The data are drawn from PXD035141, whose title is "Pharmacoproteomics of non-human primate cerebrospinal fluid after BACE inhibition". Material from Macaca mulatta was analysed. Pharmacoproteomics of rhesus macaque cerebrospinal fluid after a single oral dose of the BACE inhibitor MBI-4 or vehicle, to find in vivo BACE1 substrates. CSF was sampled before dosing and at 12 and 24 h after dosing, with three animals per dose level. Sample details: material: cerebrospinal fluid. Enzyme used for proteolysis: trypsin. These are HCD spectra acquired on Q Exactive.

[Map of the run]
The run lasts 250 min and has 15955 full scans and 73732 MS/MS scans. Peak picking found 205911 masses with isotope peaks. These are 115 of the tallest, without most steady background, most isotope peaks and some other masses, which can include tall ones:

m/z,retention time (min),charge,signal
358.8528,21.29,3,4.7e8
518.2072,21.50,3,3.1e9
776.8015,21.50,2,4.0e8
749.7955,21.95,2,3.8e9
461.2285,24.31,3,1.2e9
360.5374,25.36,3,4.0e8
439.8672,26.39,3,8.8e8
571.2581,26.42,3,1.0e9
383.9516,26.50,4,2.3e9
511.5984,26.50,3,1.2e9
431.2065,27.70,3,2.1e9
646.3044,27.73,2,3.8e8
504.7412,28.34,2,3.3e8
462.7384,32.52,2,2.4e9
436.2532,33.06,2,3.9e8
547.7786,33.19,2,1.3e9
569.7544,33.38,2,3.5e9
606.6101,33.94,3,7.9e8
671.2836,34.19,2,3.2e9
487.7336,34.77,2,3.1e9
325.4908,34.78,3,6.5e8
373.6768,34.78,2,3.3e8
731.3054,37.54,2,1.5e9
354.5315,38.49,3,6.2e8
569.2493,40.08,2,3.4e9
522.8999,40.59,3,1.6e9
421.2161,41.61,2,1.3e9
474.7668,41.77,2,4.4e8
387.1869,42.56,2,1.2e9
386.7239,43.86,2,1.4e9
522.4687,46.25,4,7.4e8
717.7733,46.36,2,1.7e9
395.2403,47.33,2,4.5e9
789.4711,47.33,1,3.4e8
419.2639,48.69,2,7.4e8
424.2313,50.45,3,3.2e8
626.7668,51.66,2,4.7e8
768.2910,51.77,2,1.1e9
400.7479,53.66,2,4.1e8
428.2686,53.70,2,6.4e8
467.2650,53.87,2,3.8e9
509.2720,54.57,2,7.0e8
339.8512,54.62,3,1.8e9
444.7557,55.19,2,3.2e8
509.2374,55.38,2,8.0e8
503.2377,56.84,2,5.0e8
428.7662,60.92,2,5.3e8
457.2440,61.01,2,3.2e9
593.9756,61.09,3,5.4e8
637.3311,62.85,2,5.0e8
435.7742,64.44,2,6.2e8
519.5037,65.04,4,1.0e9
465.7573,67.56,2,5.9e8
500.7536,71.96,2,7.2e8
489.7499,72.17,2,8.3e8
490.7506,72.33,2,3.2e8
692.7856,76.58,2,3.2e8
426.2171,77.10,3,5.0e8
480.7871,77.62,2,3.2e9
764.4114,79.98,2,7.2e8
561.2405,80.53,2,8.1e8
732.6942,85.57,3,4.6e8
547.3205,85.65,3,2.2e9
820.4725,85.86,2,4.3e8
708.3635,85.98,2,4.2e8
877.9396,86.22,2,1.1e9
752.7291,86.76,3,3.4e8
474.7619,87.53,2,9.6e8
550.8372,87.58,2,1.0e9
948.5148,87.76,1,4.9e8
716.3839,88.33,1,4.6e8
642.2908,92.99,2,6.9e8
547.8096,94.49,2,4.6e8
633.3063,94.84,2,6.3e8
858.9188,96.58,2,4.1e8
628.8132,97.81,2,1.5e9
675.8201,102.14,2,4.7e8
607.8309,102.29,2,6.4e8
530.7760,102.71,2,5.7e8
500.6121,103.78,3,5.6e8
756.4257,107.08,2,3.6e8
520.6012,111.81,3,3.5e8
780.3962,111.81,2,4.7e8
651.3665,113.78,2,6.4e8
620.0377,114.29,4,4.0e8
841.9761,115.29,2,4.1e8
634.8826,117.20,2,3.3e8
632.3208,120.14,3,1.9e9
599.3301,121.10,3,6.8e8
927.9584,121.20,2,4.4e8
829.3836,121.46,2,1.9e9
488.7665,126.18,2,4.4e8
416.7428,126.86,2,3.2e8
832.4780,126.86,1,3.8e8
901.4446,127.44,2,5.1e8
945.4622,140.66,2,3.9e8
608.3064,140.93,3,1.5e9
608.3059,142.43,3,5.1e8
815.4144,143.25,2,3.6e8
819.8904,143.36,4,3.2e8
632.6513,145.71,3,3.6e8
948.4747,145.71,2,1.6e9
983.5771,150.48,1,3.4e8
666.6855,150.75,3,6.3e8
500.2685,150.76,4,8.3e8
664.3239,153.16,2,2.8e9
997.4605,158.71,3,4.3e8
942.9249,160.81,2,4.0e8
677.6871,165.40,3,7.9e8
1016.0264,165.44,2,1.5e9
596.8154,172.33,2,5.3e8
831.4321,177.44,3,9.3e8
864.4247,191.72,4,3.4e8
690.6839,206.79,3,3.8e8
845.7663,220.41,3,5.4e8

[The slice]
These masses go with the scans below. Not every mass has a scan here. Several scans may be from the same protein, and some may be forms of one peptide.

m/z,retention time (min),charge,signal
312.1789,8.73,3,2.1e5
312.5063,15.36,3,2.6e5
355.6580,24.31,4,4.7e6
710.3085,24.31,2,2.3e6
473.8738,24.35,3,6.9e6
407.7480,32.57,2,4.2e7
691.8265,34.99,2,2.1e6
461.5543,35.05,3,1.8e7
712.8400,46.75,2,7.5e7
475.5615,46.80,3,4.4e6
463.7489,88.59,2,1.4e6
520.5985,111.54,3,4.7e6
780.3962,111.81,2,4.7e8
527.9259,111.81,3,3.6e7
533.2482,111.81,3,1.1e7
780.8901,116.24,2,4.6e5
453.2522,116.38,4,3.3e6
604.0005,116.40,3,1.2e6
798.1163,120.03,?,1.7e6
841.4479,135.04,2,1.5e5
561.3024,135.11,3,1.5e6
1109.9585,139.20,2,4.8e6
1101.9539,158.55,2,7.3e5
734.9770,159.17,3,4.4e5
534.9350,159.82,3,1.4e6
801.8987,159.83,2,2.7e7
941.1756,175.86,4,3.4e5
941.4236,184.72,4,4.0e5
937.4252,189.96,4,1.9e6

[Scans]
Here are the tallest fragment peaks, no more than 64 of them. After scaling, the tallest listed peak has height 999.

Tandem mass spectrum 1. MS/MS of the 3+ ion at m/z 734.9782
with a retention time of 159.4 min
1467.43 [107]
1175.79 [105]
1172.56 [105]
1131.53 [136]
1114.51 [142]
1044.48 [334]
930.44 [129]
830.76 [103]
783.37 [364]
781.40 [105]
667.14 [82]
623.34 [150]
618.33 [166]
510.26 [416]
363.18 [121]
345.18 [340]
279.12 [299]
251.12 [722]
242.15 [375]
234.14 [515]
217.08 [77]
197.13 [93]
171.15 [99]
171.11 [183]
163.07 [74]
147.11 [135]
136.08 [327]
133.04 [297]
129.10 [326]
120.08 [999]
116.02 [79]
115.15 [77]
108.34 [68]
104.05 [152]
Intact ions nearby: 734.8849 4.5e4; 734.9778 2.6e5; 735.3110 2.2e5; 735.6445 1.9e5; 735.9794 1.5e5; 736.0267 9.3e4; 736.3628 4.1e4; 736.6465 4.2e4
Peak assignments: 104.05 = imm(M), 120.08 = imm(F), 129.10 = y1-H2O, 133.04 = imm(C(cam)), 147.11 = y1, 217.08 = internal TD, 234.14 = y2, 251.12 = a2, 279.12 = b2, 345.18 = y3-H2O, 363.18 = y3, 510.26 = y4, 623.34 = y5, 783.37 = y6, 930.44 = y7, 1044.48 = y8
Sequence: MFGSSVTDC(+57.02)SSNFC(+57.02)LFESK
Confidence: 99%
Source protein: Serotransferrin (TF, F7DHR8)

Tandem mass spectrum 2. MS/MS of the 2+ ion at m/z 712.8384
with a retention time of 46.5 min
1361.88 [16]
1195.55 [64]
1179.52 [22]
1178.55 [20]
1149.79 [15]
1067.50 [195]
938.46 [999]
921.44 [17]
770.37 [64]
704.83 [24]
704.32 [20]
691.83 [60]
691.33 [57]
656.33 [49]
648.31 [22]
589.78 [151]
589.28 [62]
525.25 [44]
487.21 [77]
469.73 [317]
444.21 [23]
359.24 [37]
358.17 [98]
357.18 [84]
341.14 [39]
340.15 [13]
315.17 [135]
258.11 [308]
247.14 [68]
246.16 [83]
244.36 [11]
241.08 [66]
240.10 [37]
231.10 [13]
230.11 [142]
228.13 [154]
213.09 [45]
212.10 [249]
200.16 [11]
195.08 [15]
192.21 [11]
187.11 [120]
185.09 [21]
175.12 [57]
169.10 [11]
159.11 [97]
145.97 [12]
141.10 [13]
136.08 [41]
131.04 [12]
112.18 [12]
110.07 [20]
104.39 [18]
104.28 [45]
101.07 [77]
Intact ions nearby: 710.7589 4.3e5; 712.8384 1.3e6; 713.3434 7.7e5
Peak assignments: 101.07 = imm(Q), 110.07 = imm(H), 131.04 = b1, 141.10 = internal PA-CO, 169.10 = internal PA, 175.12 = y1, 212.10 = b2-H2O, 228.13 = internal VQ, 230.11 = b2, 240.10 = internal QE-H2O, 246.16 = y2, 258.11 = internal QE, 341.14 = b3-NH3, 357.18 = internal VQE, 358.17 = b3, 359.24 = y3, 469.73 = y8²⁺, 487.21 = b4, 525.25 = y9-H2O²⁺, 589.28 = y10-H2O²⁺, 656.33 = y5, 704.32 = p-NH3²⁺, 704.83 = p-NH3²⁺ M+1, 770.37 = y6, 921.44 = y8-NH3, 938.46 = y8, 1067.50 = y9, 1179.52 = b10
Sequence: (+43.01)-SVQEPANC(+57.02)HLAR
Confidence: 85%
Source protein: Serotransferrin (TF, F7DHR8)

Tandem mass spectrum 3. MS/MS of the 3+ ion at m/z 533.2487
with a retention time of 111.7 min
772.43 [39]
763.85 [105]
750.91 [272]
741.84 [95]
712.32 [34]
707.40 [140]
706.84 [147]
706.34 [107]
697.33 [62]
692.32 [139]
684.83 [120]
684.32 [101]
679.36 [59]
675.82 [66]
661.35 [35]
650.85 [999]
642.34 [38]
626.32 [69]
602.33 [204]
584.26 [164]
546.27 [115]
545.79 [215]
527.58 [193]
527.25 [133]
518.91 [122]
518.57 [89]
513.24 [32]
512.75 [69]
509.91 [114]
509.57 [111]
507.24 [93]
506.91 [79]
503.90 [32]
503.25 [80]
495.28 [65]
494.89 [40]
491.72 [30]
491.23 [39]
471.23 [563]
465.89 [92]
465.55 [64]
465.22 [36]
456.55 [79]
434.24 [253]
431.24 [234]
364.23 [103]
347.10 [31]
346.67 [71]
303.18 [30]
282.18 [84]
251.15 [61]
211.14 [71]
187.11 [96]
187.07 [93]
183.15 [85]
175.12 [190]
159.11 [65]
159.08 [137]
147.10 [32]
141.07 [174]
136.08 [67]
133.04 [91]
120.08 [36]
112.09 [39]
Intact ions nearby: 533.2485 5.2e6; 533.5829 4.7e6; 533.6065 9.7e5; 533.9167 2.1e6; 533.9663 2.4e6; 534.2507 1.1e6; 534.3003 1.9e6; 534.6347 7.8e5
Peak assignments: -
Sequence: none found

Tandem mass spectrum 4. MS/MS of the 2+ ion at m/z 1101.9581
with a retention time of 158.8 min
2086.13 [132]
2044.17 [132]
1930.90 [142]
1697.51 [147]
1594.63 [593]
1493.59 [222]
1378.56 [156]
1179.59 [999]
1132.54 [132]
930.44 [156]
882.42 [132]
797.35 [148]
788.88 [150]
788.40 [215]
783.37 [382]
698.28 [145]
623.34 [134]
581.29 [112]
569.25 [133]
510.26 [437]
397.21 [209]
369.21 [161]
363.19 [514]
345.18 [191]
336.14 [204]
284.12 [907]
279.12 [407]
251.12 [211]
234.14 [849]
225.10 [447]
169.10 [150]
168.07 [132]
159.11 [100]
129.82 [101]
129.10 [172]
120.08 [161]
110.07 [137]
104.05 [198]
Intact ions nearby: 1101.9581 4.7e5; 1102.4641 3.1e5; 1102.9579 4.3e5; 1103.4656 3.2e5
Same neutral mass as scan 1, in a different charge state. The peaks in common include scan 1's b2, y2, y3, y4, y5, y6 and y7.
Peak assignments: 104.05 = imm(M), 120.08 = imm(F), 129.10 = y1-H2O, 234.14 = y2, 251.12 = a2, 279.12 = b2, 336.14 = b3, 345.18 = y3-H2O, 363.19 = y3, 510.26 = y4, 623.34 = y5, 783.37 = y6, 930.44 = y7, 1378.56 = y11, 1493.59 = y12, 1594.63 = y13
Sequence: MFGSSVTDC(+57.02)SSNFC(+57.02)LFESK
Confidence: 99%
Source protein: Serotransferrin (TF, F7DHR8)

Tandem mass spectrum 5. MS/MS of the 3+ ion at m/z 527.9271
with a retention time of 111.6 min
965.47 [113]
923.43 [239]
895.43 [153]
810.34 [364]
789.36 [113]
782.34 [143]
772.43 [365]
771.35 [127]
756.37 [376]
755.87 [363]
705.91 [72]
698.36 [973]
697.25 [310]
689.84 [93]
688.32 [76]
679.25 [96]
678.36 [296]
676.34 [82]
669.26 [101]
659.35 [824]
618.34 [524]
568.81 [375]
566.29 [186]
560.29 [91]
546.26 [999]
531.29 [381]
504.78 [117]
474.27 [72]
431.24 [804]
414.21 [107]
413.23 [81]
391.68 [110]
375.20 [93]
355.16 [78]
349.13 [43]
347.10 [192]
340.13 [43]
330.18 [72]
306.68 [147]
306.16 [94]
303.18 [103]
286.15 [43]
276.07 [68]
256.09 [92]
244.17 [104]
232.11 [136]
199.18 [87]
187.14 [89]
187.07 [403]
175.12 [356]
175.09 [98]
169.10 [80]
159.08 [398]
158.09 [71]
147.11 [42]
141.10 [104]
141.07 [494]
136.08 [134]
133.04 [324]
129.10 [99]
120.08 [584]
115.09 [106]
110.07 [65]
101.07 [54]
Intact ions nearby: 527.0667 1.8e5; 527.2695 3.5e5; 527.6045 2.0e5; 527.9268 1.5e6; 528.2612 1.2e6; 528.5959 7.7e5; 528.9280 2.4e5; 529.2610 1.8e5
Peak assignments: -
Sequence: unidentified

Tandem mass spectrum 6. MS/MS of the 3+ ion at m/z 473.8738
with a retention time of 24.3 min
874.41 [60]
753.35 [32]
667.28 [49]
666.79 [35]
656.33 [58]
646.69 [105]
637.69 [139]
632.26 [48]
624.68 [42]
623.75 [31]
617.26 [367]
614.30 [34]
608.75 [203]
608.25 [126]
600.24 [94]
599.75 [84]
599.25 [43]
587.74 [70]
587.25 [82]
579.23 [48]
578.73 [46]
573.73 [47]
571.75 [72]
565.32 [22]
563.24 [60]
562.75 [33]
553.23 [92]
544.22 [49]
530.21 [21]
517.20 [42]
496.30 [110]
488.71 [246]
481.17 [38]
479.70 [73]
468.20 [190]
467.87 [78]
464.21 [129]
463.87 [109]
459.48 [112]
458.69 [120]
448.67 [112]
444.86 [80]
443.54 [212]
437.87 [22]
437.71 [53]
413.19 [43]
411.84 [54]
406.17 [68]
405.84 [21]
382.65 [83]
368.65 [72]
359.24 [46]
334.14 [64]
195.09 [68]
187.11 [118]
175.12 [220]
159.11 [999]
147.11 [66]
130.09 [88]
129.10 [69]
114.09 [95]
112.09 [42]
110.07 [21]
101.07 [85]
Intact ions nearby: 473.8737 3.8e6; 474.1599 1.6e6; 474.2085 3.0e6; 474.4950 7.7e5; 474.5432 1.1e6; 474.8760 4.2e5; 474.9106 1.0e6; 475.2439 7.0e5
Relative to scan 2, the neutral mass is about 5.06 Da lighter. Recurring here: that scan's y1, y3 and y5.
Peak assignments: 101.07 = imm(Q), 110.07 = imm(H), 112.09 = imm(R-NH3), 159.11 = a2, 175.12 = y1, 187.11 = b2, 359.24 = y3, 411.84 = y10³⁺, 444.86 = y11³⁺, 467.87 = p-H2O³⁺, 468.20 = p-NH3³⁺, 496.30 = y4, 544.22 = y9-H2O²⁺, 553.23 = y9²⁺, 578.73 = b10-H2O²⁺, 579.23 = b10-H2O²⁺ M+1, 587.74 = b10²⁺, 608.25 = y10-H2O²⁺, 608.75 = y10-NH3²⁺, 617.26 = y10²⁺, 656.33 = y5, 666.79 = y11²⁺, 753.35 = y6-NH3
Sequence: SVQEPANC(+57.02)HLAR + a calcium ion in place of two protons (+37.947 Da) (site open)
Confidence: 90%
Source protein: Serotransferrin (TF, F7DHR8)

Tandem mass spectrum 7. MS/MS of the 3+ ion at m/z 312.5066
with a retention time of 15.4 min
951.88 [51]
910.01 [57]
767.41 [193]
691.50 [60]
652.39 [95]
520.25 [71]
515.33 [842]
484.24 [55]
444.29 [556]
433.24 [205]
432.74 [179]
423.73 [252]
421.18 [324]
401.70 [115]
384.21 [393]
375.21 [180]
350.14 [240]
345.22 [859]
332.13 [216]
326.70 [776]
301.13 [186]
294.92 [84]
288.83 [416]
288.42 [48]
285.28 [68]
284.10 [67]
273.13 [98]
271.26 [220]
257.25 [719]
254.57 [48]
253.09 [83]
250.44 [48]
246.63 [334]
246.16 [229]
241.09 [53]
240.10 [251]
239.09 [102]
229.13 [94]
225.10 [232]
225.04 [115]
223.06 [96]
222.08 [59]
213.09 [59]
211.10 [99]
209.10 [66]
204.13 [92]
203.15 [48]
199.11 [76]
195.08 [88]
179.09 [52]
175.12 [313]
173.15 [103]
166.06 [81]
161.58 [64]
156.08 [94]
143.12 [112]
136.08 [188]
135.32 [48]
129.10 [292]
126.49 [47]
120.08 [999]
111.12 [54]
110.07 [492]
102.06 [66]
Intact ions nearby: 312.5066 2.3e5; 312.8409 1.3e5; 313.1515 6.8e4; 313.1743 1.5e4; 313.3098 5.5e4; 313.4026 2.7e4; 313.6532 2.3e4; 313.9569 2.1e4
Peak assignments: 110.07 = imm(H), 175.12 = y1, 209.10 = internal HA, 211.10 = b4²⁺, 213.09 = internal PN(+0.98), 225.10 = internal N(+0.98)H-CO, 229.13 = y2-NH3, 246.16 = y2, 253.09 = internal N(+0.98)H, 288.83 = y8³⁺, 326.70 = y6²⁺, 345.22 = y3, 350.14 = internal PN(+0.98)H, 384.21 = y7²⁺, 421.18 = b4, 432.74 = y8²⁺, 444.29 = y4, 515.33 = y5, 520.25 = internal PN(+0.98)HAV, 652.39 = y6, 767.41 = y7
Sequence: APN(+0.98)HAVVAR
Confidence: 99%
Source protein: Serotransferrin (TF, F7DHR8)

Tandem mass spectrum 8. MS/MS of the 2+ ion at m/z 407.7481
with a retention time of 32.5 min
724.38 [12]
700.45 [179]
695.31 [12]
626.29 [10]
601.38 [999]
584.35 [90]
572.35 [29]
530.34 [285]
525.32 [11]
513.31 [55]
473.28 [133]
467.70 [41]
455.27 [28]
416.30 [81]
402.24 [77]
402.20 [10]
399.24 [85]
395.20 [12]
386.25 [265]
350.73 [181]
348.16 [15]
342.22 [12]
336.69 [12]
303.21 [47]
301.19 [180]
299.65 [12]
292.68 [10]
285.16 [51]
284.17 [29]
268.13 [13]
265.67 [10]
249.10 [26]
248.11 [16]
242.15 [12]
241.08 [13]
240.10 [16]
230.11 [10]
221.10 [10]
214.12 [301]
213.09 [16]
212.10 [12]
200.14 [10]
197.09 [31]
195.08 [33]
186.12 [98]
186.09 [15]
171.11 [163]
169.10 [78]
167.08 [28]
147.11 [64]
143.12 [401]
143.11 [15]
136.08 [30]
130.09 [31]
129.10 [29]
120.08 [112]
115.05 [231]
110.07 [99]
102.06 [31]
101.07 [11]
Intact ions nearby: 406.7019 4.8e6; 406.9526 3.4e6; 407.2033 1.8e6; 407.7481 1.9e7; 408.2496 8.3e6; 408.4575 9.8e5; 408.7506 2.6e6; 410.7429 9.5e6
Peak assignments: 115.05 = b1, 129.10 = y1-H2O, 130.09 = y1-NH3, 143.12 = internal VA-CO, 147.11 = y1, 171.11 = internal VA, 186.09 = internal AN, 186.12 = a2, 214.12 = b2, 265.67 = y4²⁺, 285.16 = b3, 292.68 = y5-NH3²⁺, 301.19 = y5²⁺, 303.21 = y2, 342.22 = y6-NH3²⁺, 350.73 = y6²⁺, 399.24 = p-NH3²⁺, 416.30 = y3, 455.27 = internal ANLR, 513.31 = y4-NH3, 530.34 = y4, 584.35 = y5-NH3, 601.38 = y5, 700.45 = y6
Sequence: (+43.01)-AVANLRK
Confidence: 80%
Source protein: Serotransferrin (TF, F7DHR8), if the peptide is right

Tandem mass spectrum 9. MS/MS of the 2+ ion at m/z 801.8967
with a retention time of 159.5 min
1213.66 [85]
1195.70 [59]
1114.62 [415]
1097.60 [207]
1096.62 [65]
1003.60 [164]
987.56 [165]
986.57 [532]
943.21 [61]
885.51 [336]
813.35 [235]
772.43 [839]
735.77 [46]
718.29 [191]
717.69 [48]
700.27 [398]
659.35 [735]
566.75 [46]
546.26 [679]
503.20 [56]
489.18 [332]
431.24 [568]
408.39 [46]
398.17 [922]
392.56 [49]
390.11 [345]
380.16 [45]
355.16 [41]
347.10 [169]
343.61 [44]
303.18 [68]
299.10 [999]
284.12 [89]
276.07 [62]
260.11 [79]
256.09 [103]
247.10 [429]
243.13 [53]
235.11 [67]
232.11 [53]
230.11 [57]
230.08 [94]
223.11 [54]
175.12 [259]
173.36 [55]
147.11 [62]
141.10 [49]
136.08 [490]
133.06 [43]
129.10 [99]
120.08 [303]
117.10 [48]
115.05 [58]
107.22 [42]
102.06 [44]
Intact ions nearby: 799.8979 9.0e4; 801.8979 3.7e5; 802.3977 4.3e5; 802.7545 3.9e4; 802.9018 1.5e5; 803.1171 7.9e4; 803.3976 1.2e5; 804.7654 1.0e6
Peak assignments: 115.05 = b1, 175.12 = y1, 230.08 = b2, 230.11 = internal QT, 232.11 = internal C(+57.02)V-CO, 260.11 = internal C(+57.02)V, 276.07 = internal DC(+57.02), 303.18 = y2, 390.11 = b3, 431.24 = y3, 489.18 = b4, 546.26 = y4, 659.35 = y5, 700.27 = b6-H2O, 718.29 = b6, 772.43 = y6, 813.35 = b7-H2O, 885.51 = y7, 986.57 = y8, 1096.62 = y9-H2O, 1097.60 = y9-NH3, 1114.62 = y9
Sequence: (+43.01)-ADC(+57.02)VQTLLLDQQR
Confidence: 85%
Source protein: Serotransferrin (TF, F7DHR8)

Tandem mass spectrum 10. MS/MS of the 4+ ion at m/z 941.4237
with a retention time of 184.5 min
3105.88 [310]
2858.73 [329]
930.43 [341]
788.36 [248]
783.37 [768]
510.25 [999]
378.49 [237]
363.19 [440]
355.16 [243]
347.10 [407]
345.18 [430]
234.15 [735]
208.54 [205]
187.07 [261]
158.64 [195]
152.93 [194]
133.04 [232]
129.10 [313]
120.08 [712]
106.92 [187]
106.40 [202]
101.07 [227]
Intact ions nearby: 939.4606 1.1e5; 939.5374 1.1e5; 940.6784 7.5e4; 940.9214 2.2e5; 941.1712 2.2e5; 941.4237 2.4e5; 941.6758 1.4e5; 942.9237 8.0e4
Peak assignments: 101.07 = imm(Q), 120.08 = imm(F), 129.10 = y1-H2O, 133.04 = imm(C(cam)), 187.07 = b2, 234.15 = y2, 345.18 = y3-H2O, 347.10 = b3, 363.19 = y3, 510.25 = y4, 783.37 = y6, 788.36 = b7, 930.43 = y7
Sequence: ADC(+57.02)VQTLLLDQQRM(+15.99)FGSSVTDC(+57.02)SSN(+0.98)FC(+57.02)LFESK at M+2
Confidence: 40%
Lower-ranked matches: ADC(+57.02)VQTLLLDQQRM(+15.99)FGSSVTDC(+57.02)SSNFC(+57.02)LFESK at M+3 - 35%; ADC(+57.02)VQTLLLDQQ(+0.98)RM(+15.99)FGSSVTDC(+57.02)SSNFC(+57.02)LFESK at M+2 - 10%; ADC(+57.02)VQTLLLDQ(+0.98)QRM(+15.99)FGSSVTDC(+57.02)SSNFC(+57.02)LFESK at M+2 - 10%
Deamidation and a 13C precursor both add about 1 Da.
Source protein: Serotransferrin (TF, F7DHR8)

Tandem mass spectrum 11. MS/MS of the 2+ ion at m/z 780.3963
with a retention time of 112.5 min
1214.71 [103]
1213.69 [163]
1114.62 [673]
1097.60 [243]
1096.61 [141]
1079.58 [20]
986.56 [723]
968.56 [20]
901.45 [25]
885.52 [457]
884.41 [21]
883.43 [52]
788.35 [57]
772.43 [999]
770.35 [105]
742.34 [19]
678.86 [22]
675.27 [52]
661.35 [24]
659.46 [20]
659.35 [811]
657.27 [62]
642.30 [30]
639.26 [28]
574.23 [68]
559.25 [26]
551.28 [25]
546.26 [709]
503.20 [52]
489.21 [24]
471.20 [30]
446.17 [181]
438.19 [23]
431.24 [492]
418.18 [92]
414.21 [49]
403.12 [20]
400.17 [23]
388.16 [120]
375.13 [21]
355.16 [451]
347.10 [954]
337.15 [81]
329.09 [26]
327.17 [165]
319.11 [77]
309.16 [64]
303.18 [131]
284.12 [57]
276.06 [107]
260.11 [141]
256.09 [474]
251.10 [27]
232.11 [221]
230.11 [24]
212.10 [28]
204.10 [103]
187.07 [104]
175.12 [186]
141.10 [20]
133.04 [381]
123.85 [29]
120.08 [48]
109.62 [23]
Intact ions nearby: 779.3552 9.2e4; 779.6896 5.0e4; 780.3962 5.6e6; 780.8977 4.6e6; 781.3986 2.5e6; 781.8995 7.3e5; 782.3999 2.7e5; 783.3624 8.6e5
Relative to scan 9, the neutral mass is about 43.00 Da lighter. Shared peaks include that scan's y2, y3, y4, y5, y6, y7, y8 and y9. Moved by the same mass: that scan's b2 to 187.07, b3 to 347.10, b4 to 446.17, b6 to 675.27.
Peak assignments: 133.04 = imm(C(cam)), 175.12 = y1, 187.07 = b2, 212.10 = internal QT-H2O, 230.11 = internal QT, 232.11 = internal C(+57.02)V-CO, 260.11 = internal C(+57.02)V, 276.06 = internal DC(+57.02), 303.18 = y2, 319.11 = a3, 329.09 = b3-H2O, 347.10 = b3, 375.13 = internal DC(+57.02)V, 388.16 = internal C(+57.02)VQ, 414.21 = y3-NH3, 418.18 = a4, 431.24 = y3, 446.17 = b4, 489.21 = internal C(+57.02)VQT, 546.26 = y4, 574.23 = b5, 657.27 = b6-H2O, 659.35 = y5, 675.27 = b6, 678.86 = y11-NH3²⁺, 770.35 = b7-H2O, 772.43 = y6, 788.35 = b7, 883.43 = b8-H2O, 884.41 = b8-NH3, 885.52 = y7, 901.45 = b8, 968.56 = y8-H2O, 986.56 = y8, 1096.61 = y9-H2O, 1097.60 = y9-NH3, 1114.62 = y9, 1213.69 = y10
Sequence: ADC(+57.02)VQTLLLDQQR
Confidence: 99%
Source protein: Serotransferrin (TF, F7DHR8)

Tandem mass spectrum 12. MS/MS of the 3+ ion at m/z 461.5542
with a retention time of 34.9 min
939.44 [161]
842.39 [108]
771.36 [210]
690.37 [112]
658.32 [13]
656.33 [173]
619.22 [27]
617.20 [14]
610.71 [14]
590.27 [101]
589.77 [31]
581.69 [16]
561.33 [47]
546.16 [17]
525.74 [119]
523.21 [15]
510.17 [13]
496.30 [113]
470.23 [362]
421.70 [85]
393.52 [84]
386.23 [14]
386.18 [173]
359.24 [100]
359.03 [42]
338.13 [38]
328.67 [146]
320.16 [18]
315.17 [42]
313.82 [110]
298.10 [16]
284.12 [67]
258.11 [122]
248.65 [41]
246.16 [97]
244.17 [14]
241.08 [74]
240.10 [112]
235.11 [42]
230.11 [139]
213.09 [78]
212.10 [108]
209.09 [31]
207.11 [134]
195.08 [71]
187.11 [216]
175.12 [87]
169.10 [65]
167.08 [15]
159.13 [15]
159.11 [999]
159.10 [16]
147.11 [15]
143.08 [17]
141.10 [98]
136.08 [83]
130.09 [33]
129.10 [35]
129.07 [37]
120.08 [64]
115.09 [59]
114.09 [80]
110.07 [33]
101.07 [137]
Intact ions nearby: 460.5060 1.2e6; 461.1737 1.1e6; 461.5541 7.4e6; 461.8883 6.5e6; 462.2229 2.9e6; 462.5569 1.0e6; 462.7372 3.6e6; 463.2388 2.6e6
Relative to scan 6, this peptide measures about 36.96 Da lighter. Recurring here: scan 6's b2, y1, y3, y4 and y5.
Peak assignments: 101.07 = imm(Q), 110.07 = imm(H), 159.11 = a2, 169.10 = b2-H2O, 175.12 = y1, 187.11 = b2, 230.11 = internal QE-CO, 240.10 = internal QE-H2O, 246.16 = y2, 248.65 = y4²⁺, 258.11 = internal QE, 284.12 = internal PAN(+0.98), 298.10 = internal C(+57.02)H, 315.17 = b3, 320.16 = y5-NH3²⁺, 328.67 = y5²⁺, 359.24 = y3, 386.18 = y6²⁺, 421.70 = y7²⁺, 470.23 = y8²⁺, 496.30 = y4, 525.74 = y9-H2O²⁺, 589.77 = y10-H2O²⁺, 590.27 = y10-NH3²⁺, 656.33 = y5, 771.36 = y6, 842.39 = y7, 939.44 = y8
Sequence: SVQEPAN(+0.98)C(+57.02)HLAR
Confidence: 99%
Source protein: Serotransferrin (TF, F7DHR8)

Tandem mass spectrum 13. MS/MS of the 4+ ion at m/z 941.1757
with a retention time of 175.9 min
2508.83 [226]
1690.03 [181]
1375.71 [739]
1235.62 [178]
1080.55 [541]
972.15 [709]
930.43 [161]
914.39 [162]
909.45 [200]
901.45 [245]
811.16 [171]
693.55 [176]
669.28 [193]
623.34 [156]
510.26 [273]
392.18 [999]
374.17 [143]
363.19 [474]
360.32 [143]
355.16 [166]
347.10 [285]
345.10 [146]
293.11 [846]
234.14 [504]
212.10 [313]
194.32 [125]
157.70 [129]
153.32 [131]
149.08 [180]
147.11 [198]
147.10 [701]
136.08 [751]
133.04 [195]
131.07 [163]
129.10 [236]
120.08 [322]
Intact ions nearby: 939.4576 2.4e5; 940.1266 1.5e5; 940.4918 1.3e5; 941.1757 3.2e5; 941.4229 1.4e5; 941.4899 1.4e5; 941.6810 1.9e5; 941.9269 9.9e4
Peak assignments: 120.08 = imm(F), 129.10 = y1-H2O, 133.04 = imm(C(cam)), 147.11 = y1, 234.14 = y2, 347.10 = b3, 363.19 = y3, 510.26 = y4, 623.34 = y5, 901.45 = b8, 930.43 = y7
Sequence: ADC(+57.02)VQTLLLDQQRM(+15.99)FGSSVTDC(+57.02)SSNFC(+57.02)LFESK at M+2
Confidence: 85%
Source protein: Serotransferrin (TF, F7DHR8)

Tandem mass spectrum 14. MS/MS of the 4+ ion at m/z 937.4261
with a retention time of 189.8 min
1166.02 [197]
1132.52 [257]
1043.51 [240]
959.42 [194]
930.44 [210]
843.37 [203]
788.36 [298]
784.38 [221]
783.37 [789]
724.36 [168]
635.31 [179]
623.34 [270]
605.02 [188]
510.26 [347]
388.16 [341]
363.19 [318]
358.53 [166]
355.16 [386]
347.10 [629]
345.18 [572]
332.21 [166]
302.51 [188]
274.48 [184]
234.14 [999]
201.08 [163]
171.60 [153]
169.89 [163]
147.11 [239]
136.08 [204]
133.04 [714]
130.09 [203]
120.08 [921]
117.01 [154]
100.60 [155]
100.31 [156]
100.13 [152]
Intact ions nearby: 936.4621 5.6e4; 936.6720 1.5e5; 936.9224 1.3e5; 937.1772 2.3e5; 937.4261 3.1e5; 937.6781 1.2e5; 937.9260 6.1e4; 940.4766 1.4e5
Peak assignments: 120.08 = imm(F), 130.09 = y1-NH3, 133.04 = imm(C(cam)), 147.11 = y1, 234.14 = y2, 345.18 = y3-H2O, 347.10 = b3, 363.19 = y3, 388.16 = internal C(+57.02)VQ, 510.26 = y4, 623.34 = y5, 783.37 = y6, 788.36 = b7, 930.44 = y7
Sequence: ADC(+57.02)VQTLLLDQQRMFGSSVTDC(+57.02)SSNFC(+57.02)LFESK at M+3
Confidence: 55%
Lower-ranked matches: ADC(+57.02)VQTLLLDQQRMFGSSVTDC(+57.02)SSN(+0.98)FC(+57.02)LFESK at M+2 - 25%
Deamidation and a 13C precursor both add about 1 Da.
Source protein: Serotransferrin (TF, F7DHR8)

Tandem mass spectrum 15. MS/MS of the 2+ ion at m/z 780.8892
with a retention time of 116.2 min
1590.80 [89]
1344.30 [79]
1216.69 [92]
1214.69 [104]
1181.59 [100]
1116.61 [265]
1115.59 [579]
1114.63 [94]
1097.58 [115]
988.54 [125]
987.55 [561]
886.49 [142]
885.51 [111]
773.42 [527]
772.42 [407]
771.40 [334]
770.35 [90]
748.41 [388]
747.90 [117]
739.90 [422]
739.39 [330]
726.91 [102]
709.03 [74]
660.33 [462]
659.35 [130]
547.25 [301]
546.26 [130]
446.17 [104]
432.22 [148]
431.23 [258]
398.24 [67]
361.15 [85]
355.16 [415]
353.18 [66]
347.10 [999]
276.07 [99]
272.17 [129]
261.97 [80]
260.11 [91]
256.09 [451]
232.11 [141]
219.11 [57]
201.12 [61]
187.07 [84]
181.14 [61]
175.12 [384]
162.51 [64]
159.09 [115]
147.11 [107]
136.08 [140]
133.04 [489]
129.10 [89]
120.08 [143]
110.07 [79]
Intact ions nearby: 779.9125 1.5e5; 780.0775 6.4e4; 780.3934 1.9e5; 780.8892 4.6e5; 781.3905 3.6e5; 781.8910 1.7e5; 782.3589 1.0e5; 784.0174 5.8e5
Compared with scan 11, the neutral mass is about 0.99 Da heavier. Recurring here: that scan's b2, b3, b4 and y1. Shifted by that mass: that scan's y3 to 432.22, y4 to 547.25, y5 to 660.33, y6 to 773.42, y7 to 886.49.
Peak assignments: 133.04 = imm(C(cam)), 175.12 = y1, 187.07 = b2, 232.11 = internal C(+57.02)V-CO, 260.11 = internal C(+57.02)V, 276.07 = internal DC(+57.02), 347.10 = b3, 432.22 = y3, 446.17 = b4, 547.25 = y4, 660.33 = y5, 770.35 = b7-H2O, 773.42 = y6, 886.49 = y7, 987.55 = y8, 1097.58 = y9-H2O, 1115.59 = y9, 1214.69 = y10
Sequence: ADC(+57.02)VQTLLLDQQ(+0.98)R
Confidence: 60%
Lower-ranked matches: ADC(+57.02)VQTLLLDQ(+0.98)QR - 40%
Positional isomers that this scan does not fully resolve.
Source protein: Serotransferrin (TF, F7DHR8)

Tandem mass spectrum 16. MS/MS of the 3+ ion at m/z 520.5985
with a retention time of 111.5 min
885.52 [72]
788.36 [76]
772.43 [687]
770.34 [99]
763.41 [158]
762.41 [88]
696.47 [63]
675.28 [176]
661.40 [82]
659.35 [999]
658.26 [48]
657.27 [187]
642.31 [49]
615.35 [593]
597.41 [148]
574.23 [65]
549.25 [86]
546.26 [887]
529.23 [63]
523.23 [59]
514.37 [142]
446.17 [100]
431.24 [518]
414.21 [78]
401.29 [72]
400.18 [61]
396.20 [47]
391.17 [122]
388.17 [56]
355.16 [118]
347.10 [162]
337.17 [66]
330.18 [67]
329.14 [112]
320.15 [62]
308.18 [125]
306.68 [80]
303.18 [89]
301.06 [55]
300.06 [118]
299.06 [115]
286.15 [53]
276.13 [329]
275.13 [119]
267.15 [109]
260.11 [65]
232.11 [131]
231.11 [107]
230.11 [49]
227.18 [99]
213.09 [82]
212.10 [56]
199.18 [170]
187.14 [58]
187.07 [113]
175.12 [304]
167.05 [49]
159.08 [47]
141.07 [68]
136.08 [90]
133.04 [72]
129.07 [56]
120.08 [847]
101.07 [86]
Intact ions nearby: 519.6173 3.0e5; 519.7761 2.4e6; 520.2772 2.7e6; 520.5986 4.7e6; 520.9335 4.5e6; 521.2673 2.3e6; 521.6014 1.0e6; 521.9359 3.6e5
Same neutral mass as scan 11, at another charge. The peaks in common include scan 11's b7, y1, y2, y3, y4, y5, y6 and y7.
Peak assignments: 101.07 = imm(Q), 133.04 = imm(C(cam)), 159.08 = a2, 175.12 = y1, 187.07 = b2, 199.18 = internal LL-CO, 212.10 = internal QT-H2O, 227.18 = internal LL, 230.11 = internal QT, 232.11 = internal C(+57.02)V-CO, 260.11 = internal C(+57.02)V, 286.15 = y2-NH3, 303.18 = y2, 330.18 = y5²⁺, 347.10 = b3, 388.17 = internal C(+57.02)VQ, 414.21 = y3-NH3, 431.24 = y3, 446.17 = b4, 546.26 = y4, 574.23 = b5, 657.27 = b6-H2O, 659.35 = y5, 675.28 = b6, 770.34 = b7-H2O, 772.43 = y6, 788.36 = b7, 885.52 = y7
Sequence: ADC(+57.02)VQTLLLDQQR
Confidence: 99%
Source protein: Serotransferrin (TF, F7DHR8)

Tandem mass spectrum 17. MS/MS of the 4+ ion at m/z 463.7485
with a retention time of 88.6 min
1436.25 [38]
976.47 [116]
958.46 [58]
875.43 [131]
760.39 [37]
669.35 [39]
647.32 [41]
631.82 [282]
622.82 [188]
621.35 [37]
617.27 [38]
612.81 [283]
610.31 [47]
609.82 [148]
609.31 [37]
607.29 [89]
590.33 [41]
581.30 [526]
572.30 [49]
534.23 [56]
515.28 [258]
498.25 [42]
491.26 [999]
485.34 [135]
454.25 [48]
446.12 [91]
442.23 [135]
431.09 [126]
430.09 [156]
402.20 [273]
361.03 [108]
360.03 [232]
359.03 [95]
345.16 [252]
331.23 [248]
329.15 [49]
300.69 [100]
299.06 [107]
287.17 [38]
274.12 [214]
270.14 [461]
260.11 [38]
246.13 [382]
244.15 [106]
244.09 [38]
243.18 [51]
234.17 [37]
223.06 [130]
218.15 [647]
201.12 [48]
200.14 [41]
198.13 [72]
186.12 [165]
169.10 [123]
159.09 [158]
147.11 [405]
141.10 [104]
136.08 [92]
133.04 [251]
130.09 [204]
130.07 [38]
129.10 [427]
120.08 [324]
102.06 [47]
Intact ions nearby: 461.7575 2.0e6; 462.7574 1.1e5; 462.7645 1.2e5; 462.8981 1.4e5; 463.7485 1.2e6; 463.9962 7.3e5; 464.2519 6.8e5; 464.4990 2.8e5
Peak assignments: 120.08 = imm(F), 129.10 = y1-H2O, 130.09 = y1-NH3, 133.04 = imm(C(cam)), 147.11 = y1, 200.14 = y2-H2O, 201.12 = y2-NH3, 218.15 = y2, 246.13 = internal C(+57.02)L-CO, 260.11 = internal VC(+57.02), 270.14 = b2-NH3, 274.12 = internal C(+57.02)L, 287.17 = b2, 331.23 = y3, 345.16 = internal C(+57.02)LA, 402.20 = b3, 491.26 = y4, 498.25 = b4-NH3, 515.28 = b4, 534.23 = internal FRDD, 572.30 = b9-H2O²⁺, 581.30 = b9²⁺, 590.33 = y5, 612.81 = y10²⁺, 622.82 = b10-H2O²⁺, 631.82 = b10²⁺, 669.35 = y11²⁺
Sequence: TK(+57.02)DLLFRDDTVC(+57.02)LAK
Confidence: 75%
Source protein: Serotransferrin (TF, F7DHR8), if the peptide is right

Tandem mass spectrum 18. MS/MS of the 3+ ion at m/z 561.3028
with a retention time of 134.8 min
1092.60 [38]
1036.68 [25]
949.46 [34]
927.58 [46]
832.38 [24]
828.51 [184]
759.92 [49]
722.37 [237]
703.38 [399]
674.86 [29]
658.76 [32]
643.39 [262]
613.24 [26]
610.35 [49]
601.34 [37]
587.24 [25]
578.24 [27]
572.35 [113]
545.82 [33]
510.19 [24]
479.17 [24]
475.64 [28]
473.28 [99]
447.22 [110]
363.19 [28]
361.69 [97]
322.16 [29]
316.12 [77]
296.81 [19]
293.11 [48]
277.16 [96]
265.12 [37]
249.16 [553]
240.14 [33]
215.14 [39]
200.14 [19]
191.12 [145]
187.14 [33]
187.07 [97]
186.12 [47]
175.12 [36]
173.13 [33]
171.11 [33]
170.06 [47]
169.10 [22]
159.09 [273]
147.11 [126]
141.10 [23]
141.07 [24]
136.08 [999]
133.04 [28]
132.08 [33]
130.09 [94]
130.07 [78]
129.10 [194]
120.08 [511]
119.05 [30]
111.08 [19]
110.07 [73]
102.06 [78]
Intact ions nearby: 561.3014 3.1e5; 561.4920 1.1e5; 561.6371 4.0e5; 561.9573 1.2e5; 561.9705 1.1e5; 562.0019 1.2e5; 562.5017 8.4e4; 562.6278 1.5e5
Peak assignments: 102.06 = imm(E), 136.08 = imm(Y), 171.11 = internal LG, 175.12 = y1, 187.07 = internal GE, 249.16 = a2, 265.12 = internal EY-CO, 277.16 = b2, 293.11 = internal EY, 316.12 = internal GEE, 473.28 = y4, 545.82 = y9²⁺, 572.35 = y5, 601.34 = y10-H2O²⁺, 610.35 = y10²⁺, 643.39 = y6, 674.86 = y11²⁺, 703.38 = y12²⁺, 759.92 = y13²⁺, 828.51 = y7, 927.58 = y8
Sequence: YLGEEYVK(+57.02)AVANLR
Confidence: 90%
Source protein: Serotransferrin (TF, F7DHR8)

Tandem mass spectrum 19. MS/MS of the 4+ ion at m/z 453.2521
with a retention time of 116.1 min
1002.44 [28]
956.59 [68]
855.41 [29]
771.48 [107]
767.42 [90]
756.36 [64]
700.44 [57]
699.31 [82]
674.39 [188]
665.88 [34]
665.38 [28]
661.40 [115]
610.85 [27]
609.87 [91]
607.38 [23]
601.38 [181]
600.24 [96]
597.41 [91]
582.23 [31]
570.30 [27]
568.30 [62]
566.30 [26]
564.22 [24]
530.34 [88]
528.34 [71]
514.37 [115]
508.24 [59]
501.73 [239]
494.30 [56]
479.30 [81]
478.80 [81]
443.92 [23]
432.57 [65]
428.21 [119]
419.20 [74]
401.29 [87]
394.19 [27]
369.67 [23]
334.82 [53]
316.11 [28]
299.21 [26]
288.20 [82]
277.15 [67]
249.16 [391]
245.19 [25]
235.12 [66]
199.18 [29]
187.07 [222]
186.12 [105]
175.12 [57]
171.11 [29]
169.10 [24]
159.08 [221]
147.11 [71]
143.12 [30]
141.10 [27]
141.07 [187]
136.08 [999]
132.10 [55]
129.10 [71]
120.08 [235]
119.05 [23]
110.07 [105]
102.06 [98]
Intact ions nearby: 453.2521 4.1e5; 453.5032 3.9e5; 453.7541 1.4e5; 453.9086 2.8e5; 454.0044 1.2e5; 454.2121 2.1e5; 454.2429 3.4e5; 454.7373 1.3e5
Compared with scan 18, this peptide measures about 128.09 Da heavier. Shared peaks include scan 18's b2. Moved by the same mass, divided by the ion's charge: that scan's y4 to 601.38 (y5 here), y5 to 700.44 (y6 here), y6 to 771.48 (y7 here), y7 to 956.59 (y8 here), y9²⁺ to 609.87 (y10²⁺ here).
Peak assignments: 102.06 = imm(E), 129.10 = y1-H2O, 136.08 = imm(Y), 143.12 = internal LG-CO, 147.11 = y1, 159.08 = internal GE-CO, 171.11 = internal LG, 187.07 = internal GE, 249.16 = a2, 277.15 = b2, 316.11 = internal GEE, 478.80 = y8²⁺, 479.30 = y8²⁺ M+1, 528.34 = y9²⁺, 530.34 = y4, 601.38 = y5, 609.87 = y10²⁺, 665.38 = y11-H2O²⁺, 665.88 = y11-NH3²⁺, 674.39 = y11²⁺, 700.44 = y6, 767.42 = y13²⁺, 771.48 = y7, 956.59 = y8
Sequence: YLGEEYVK(+57.02)AVANLRK
Confidence: 90%
Source protein: Serotransferrin (TF, F7DHR8)

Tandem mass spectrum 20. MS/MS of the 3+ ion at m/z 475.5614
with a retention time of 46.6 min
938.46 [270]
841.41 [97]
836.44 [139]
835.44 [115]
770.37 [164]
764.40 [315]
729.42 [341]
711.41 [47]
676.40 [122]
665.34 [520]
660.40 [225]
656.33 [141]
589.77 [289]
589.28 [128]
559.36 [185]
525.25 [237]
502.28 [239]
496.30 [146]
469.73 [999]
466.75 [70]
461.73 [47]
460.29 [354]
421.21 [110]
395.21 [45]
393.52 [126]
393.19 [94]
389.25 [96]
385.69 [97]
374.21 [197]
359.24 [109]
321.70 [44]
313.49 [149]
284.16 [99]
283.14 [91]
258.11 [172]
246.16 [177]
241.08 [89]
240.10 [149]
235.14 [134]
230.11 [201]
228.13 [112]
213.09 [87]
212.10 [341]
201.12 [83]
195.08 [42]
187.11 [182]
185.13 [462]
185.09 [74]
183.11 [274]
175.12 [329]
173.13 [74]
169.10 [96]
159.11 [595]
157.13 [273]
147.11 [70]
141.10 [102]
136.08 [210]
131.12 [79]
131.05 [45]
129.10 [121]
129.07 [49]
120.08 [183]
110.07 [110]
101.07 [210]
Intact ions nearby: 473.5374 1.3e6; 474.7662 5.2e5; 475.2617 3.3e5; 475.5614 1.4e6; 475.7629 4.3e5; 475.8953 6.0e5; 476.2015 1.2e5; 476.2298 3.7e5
The same neutral mass as scan 2, in a different charge state and at about the same time. The peaks in common include scan 2's b2, y1, y2, y3, y5, y6, y8 and y8²⁺.
Peak assignments: 101.07 = imm(Q), 110.07 = imm(H), 131.05 = b1, 175.12 = y1, 212.10 = b2-H2O, 230.11 = b2, 246.16 = y2, 283.14 = internal PAN, 359.24 = y3, 385.69 = y6²⁺, 421.21 = y7²⁺, 469.73 = y8²⁺, 496.30 = y4, 525.25 = y9-H2O²⁺, 589.28 = y10-H2O²⁺, 589.77 = y10-NH3²⁺, 656.33 = y5, 770.37 = y6, 841.41 = y7, 938.46 = y8
Sequence: (+43.01)-SVQEPANC(+57.02)HLAR
Confidence: 80%
Source protein: Serotransferrin (TF, F7DHR8), if the peptide is right

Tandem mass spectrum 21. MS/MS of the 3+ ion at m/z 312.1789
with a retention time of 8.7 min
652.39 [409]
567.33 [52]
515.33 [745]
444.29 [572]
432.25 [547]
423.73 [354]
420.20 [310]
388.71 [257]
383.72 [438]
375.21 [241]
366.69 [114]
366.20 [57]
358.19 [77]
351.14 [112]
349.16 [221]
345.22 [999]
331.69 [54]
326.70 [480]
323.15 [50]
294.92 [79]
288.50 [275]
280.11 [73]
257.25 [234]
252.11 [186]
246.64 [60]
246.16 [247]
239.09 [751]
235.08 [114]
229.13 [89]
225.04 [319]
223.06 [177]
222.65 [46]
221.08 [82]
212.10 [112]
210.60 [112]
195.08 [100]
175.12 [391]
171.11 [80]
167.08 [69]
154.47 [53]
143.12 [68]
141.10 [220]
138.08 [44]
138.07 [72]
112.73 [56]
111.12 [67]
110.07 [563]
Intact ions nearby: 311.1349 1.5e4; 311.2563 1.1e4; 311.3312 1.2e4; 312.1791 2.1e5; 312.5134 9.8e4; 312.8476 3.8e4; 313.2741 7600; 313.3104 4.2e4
Against scan 7, the neutral mass is about 0.98 Da lighter. The peaks in common include scan 7's y1, y2, y3, y4, y5, y6 and y6²⁺. Shifted by that mass, divided by the ion's charge: that scan's b4 to 420.20, b4²⁺ to 210.60, y7²⁺ to 383.72, y8²⁺ to 432.25, y8³⁺ to 288.50.
Peak assignments: 110.07 = imm(H), 141.10 = a2, 143.12 = internal AV-CO, 171.11 = internal AV, 175.12 = y1, 210.60 = b4²⁺, 212.10 = internal PN, 222.65 = y4²⁺, 229.13 = y2-NH3, 246.16 = y2, 252.11 = internal NH, 288.50 = y8³⁺, 323.15 = internal NHA, 326.70 = y6²⁺, 345.22 = y3, 349.16 = internal PNH, 375.21 = y7-NH3²⁺, 383.72 = y7²⁺, 420.20 = b4, 423.73 = y8-NH3²⁺, 432.25 = y8²⁺, 444.29 = y4, 515.33 = y5, 652.39 = y6
Sequence: APNHAVVAR
Confidence: 99%
Source protein: Serotransferrin (TF, F7DHR8)

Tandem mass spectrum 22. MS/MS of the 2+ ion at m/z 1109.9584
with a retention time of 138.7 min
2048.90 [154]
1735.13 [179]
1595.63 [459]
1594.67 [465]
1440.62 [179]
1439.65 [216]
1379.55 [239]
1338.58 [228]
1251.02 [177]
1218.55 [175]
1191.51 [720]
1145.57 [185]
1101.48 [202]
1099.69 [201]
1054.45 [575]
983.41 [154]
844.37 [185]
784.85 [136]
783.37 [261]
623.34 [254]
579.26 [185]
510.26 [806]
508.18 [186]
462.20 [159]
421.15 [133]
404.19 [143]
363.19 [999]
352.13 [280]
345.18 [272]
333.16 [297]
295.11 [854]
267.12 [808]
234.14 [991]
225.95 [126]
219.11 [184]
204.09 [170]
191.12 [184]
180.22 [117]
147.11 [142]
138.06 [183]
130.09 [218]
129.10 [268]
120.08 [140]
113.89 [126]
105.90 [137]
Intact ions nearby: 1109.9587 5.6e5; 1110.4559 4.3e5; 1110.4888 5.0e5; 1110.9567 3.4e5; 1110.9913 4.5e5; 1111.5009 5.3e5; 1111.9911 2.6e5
Relative to scan 1, this peptide measures about 15.99 Da heavier. Recurring here: that scan's y1, y2, y3, y4, y5 and y6. Moved by the same mass: that scan's b2 to 295.11.
Peak assignments: 120.08 = imm(F), 129.10 = y1-H2O, 130.09 = y1-NH3, 147.11 = y1, 234.14 = y2, 267.12 = a2, 295.11 = b2, 345.18 = y3-H2O, 352.13 = b3, 363.19 = y3, 421.15 = b4-H2O, 508.18 = b5-H2O, 510.26 = y4, 623.34 = y5, 783.37 = y6, 1218.55 = y10, 1594.67 = y13
Sequence: M(+15.99)FGSSVTDC(+57.02)SSNFC(+57.02)LFESK
Confidence: 99%
Source protein: Serotransferrin (TF, F7DHR8)

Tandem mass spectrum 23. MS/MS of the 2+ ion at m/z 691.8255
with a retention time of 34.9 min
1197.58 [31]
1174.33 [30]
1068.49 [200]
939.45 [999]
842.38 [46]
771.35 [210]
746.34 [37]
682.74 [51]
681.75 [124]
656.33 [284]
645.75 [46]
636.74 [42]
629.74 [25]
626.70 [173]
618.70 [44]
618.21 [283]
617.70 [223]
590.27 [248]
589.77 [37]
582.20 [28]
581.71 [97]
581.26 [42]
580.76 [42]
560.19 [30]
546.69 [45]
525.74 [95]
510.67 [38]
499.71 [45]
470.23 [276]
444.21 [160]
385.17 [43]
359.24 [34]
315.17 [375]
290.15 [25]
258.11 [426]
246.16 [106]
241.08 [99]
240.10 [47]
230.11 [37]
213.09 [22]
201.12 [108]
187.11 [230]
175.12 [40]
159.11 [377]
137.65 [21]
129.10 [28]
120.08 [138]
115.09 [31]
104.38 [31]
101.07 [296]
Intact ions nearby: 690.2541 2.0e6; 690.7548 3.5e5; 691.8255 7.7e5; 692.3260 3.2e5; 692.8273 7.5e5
Same neutral mass as scan 12, in a different charge state and at about the same time. The peaks in common include that scan's b3, y1, y2, y3, y5, y6, y8 and y8²⁺.
Peak assignments: 101.07 = imm(Q), 159.11 = a2, 175.12 = y1, 187.11 = b2, 230.11 = internal QE-CO, 240.10 = internal QE-H2O, 246.16 = y2, 258.11 = internal QE, 315.17 = b3, 359.24 = y3, 444.21 = b4, 470.23 = y8²⁺, 525.74 = y9-H2O²⁺, 589.77 = y10-H2O²⁺, 590.27 = y10-NH3²⁺, 656.33 = y5, 771.35 = y6, 939.45 = y8, 1068.49 = y9
Sequence: SVQEPAN(+0.98)C(+57.02)HLAR
Confidence: 99%
Source protein: Serotransferrin (TF, F7DHR8)

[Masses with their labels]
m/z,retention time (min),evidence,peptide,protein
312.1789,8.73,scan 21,APNHAVVAR,Serotransferrin (F7DHR8)
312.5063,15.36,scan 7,APN(+0.98)HAVVAR,Serotransferrin (F7DHR8)
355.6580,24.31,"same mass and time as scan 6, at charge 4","SVQEPANC(+57.02)HLAR plus a calcium ion in place of two protons (+37.947 Da), site not determined",Serotransferrin (F7DHR8)
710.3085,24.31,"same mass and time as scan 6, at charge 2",SVQEPANC(+57.02)HLAR + a calcium ion in place of two protons (+37.947 Da) (site open),Serotransferrin (F7DHR8)
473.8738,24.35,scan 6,"SVQEPANC(+57.02)HLAR, carrying a calcium ion in place of two protons (+37.947 Da) at an undetermined site",Serotransferrin (F7DHR8)
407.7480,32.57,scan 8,(+43.01)-AVANLRK (uncertain),"Serotransferrin (F7DHR8), if the peptide is right"
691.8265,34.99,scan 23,SVQEPAN(+0.98)C(+57.02)HLAR,Serotransferrin (F7DHR8)
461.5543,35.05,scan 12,SVQEPAN(+0.98)C(+57.02)HLAR,Serotransferrin (F7DHR8)
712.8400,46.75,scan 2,(+43.01)-SVQEPANC(+57.02)HLAR,Serotransferrin (F7DHR8)
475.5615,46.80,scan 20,(+43.01)-SVQEPANC(+57.02)HLAR (uncertain),"Serotransferrin (F7DHR8), if the peptide is right"
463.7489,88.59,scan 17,TK(+57.02)DLLFRDDTVC(+57.02)LAK (uncertain),"Serotransferrin (F7DHR8), if the peptide is right"
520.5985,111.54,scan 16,ADC(+57.02)VQTLLLDQQR,Serotransferrin (F7DHR8)
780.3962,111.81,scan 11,ADC(+57.02)VQTLLLDQQR,Serotransferrin (F7DHR8)
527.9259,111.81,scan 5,unknown,-
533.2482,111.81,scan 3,unknown,-
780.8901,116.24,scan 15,ADC(+57.02)VQTLLLDQQ(+0.98)R (site uncertain),Serotransferrin (F7DHR8)
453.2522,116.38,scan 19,YLGEEYVK(+57.02)AVANLRK,Serotransferrin (F7DHR8)
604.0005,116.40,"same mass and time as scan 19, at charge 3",YLGEEYVK(+57.02)AVANLRK,Serotransferrin (F7DHR8)
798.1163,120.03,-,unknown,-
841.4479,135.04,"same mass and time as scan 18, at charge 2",YLGEEYVK(+57.02)AVANLR,Serotransferrin (F7DHR8)
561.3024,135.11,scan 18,YLGEEYVK(+57.02)AVANLR,Serotransferrin (F7DHR8)
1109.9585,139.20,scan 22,M(+15.99)FGSSVTDC(+57.02)SSNFC(+57.02)LFESK,Serotransferrin (F7DHR8)
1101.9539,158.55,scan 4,MFGSSVTDC(+57.02)SSNFC(+57.02)LFESK,Serotransferrin (F7DHR8)
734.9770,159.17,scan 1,MFGSSVTDC(+57.02)SSNFC(+57.02)LFESK,Serotransferrin (F7DHR8)
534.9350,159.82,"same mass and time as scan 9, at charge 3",(+43.01)-ADC(+57.02)VQTLLLDQQR,Serotransferrin (F7DHR8)
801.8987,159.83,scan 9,(+43.01)-ADC(+57.02)VQTLLLDQQR,Serotransferrin (F7DHR8)
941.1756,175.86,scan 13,ADC(+57.02)VQTLLLDQQRM(+15.99)FGSSVTDC(+57.02)SSNFC(+57.02)LFESK at M+2,Serotransferrin (F7DHR8)
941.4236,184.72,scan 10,ADC(+57.02)VQTLLLDQQRM(+15.99)FGSSVTDC(+57.02)SSN(+0.98)FC(+57.02)LFESK at M+2 (uncertain),Serotransferrin (F7DHR8)
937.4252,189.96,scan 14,ADC(+57.02)VQTLLLDQQRMFGSSVTDC(+57.02)SSNFC(+57.02)LFESK at M+3 (uncertain),Serotransferrin (F7DHR8)

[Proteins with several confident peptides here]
- Scans 1, 2, 4, 6, 7, 9, 10, 11, 12, 13, 14, 15, 16, 18, 19, 21, 22 and 23: 7 peptides of Serotransferrin (TF, F7DHR8). These scans cover residues 589-609, 613-644 and 669-683 of its 698 residues. Scans 8, 17 and 20 may belong here too.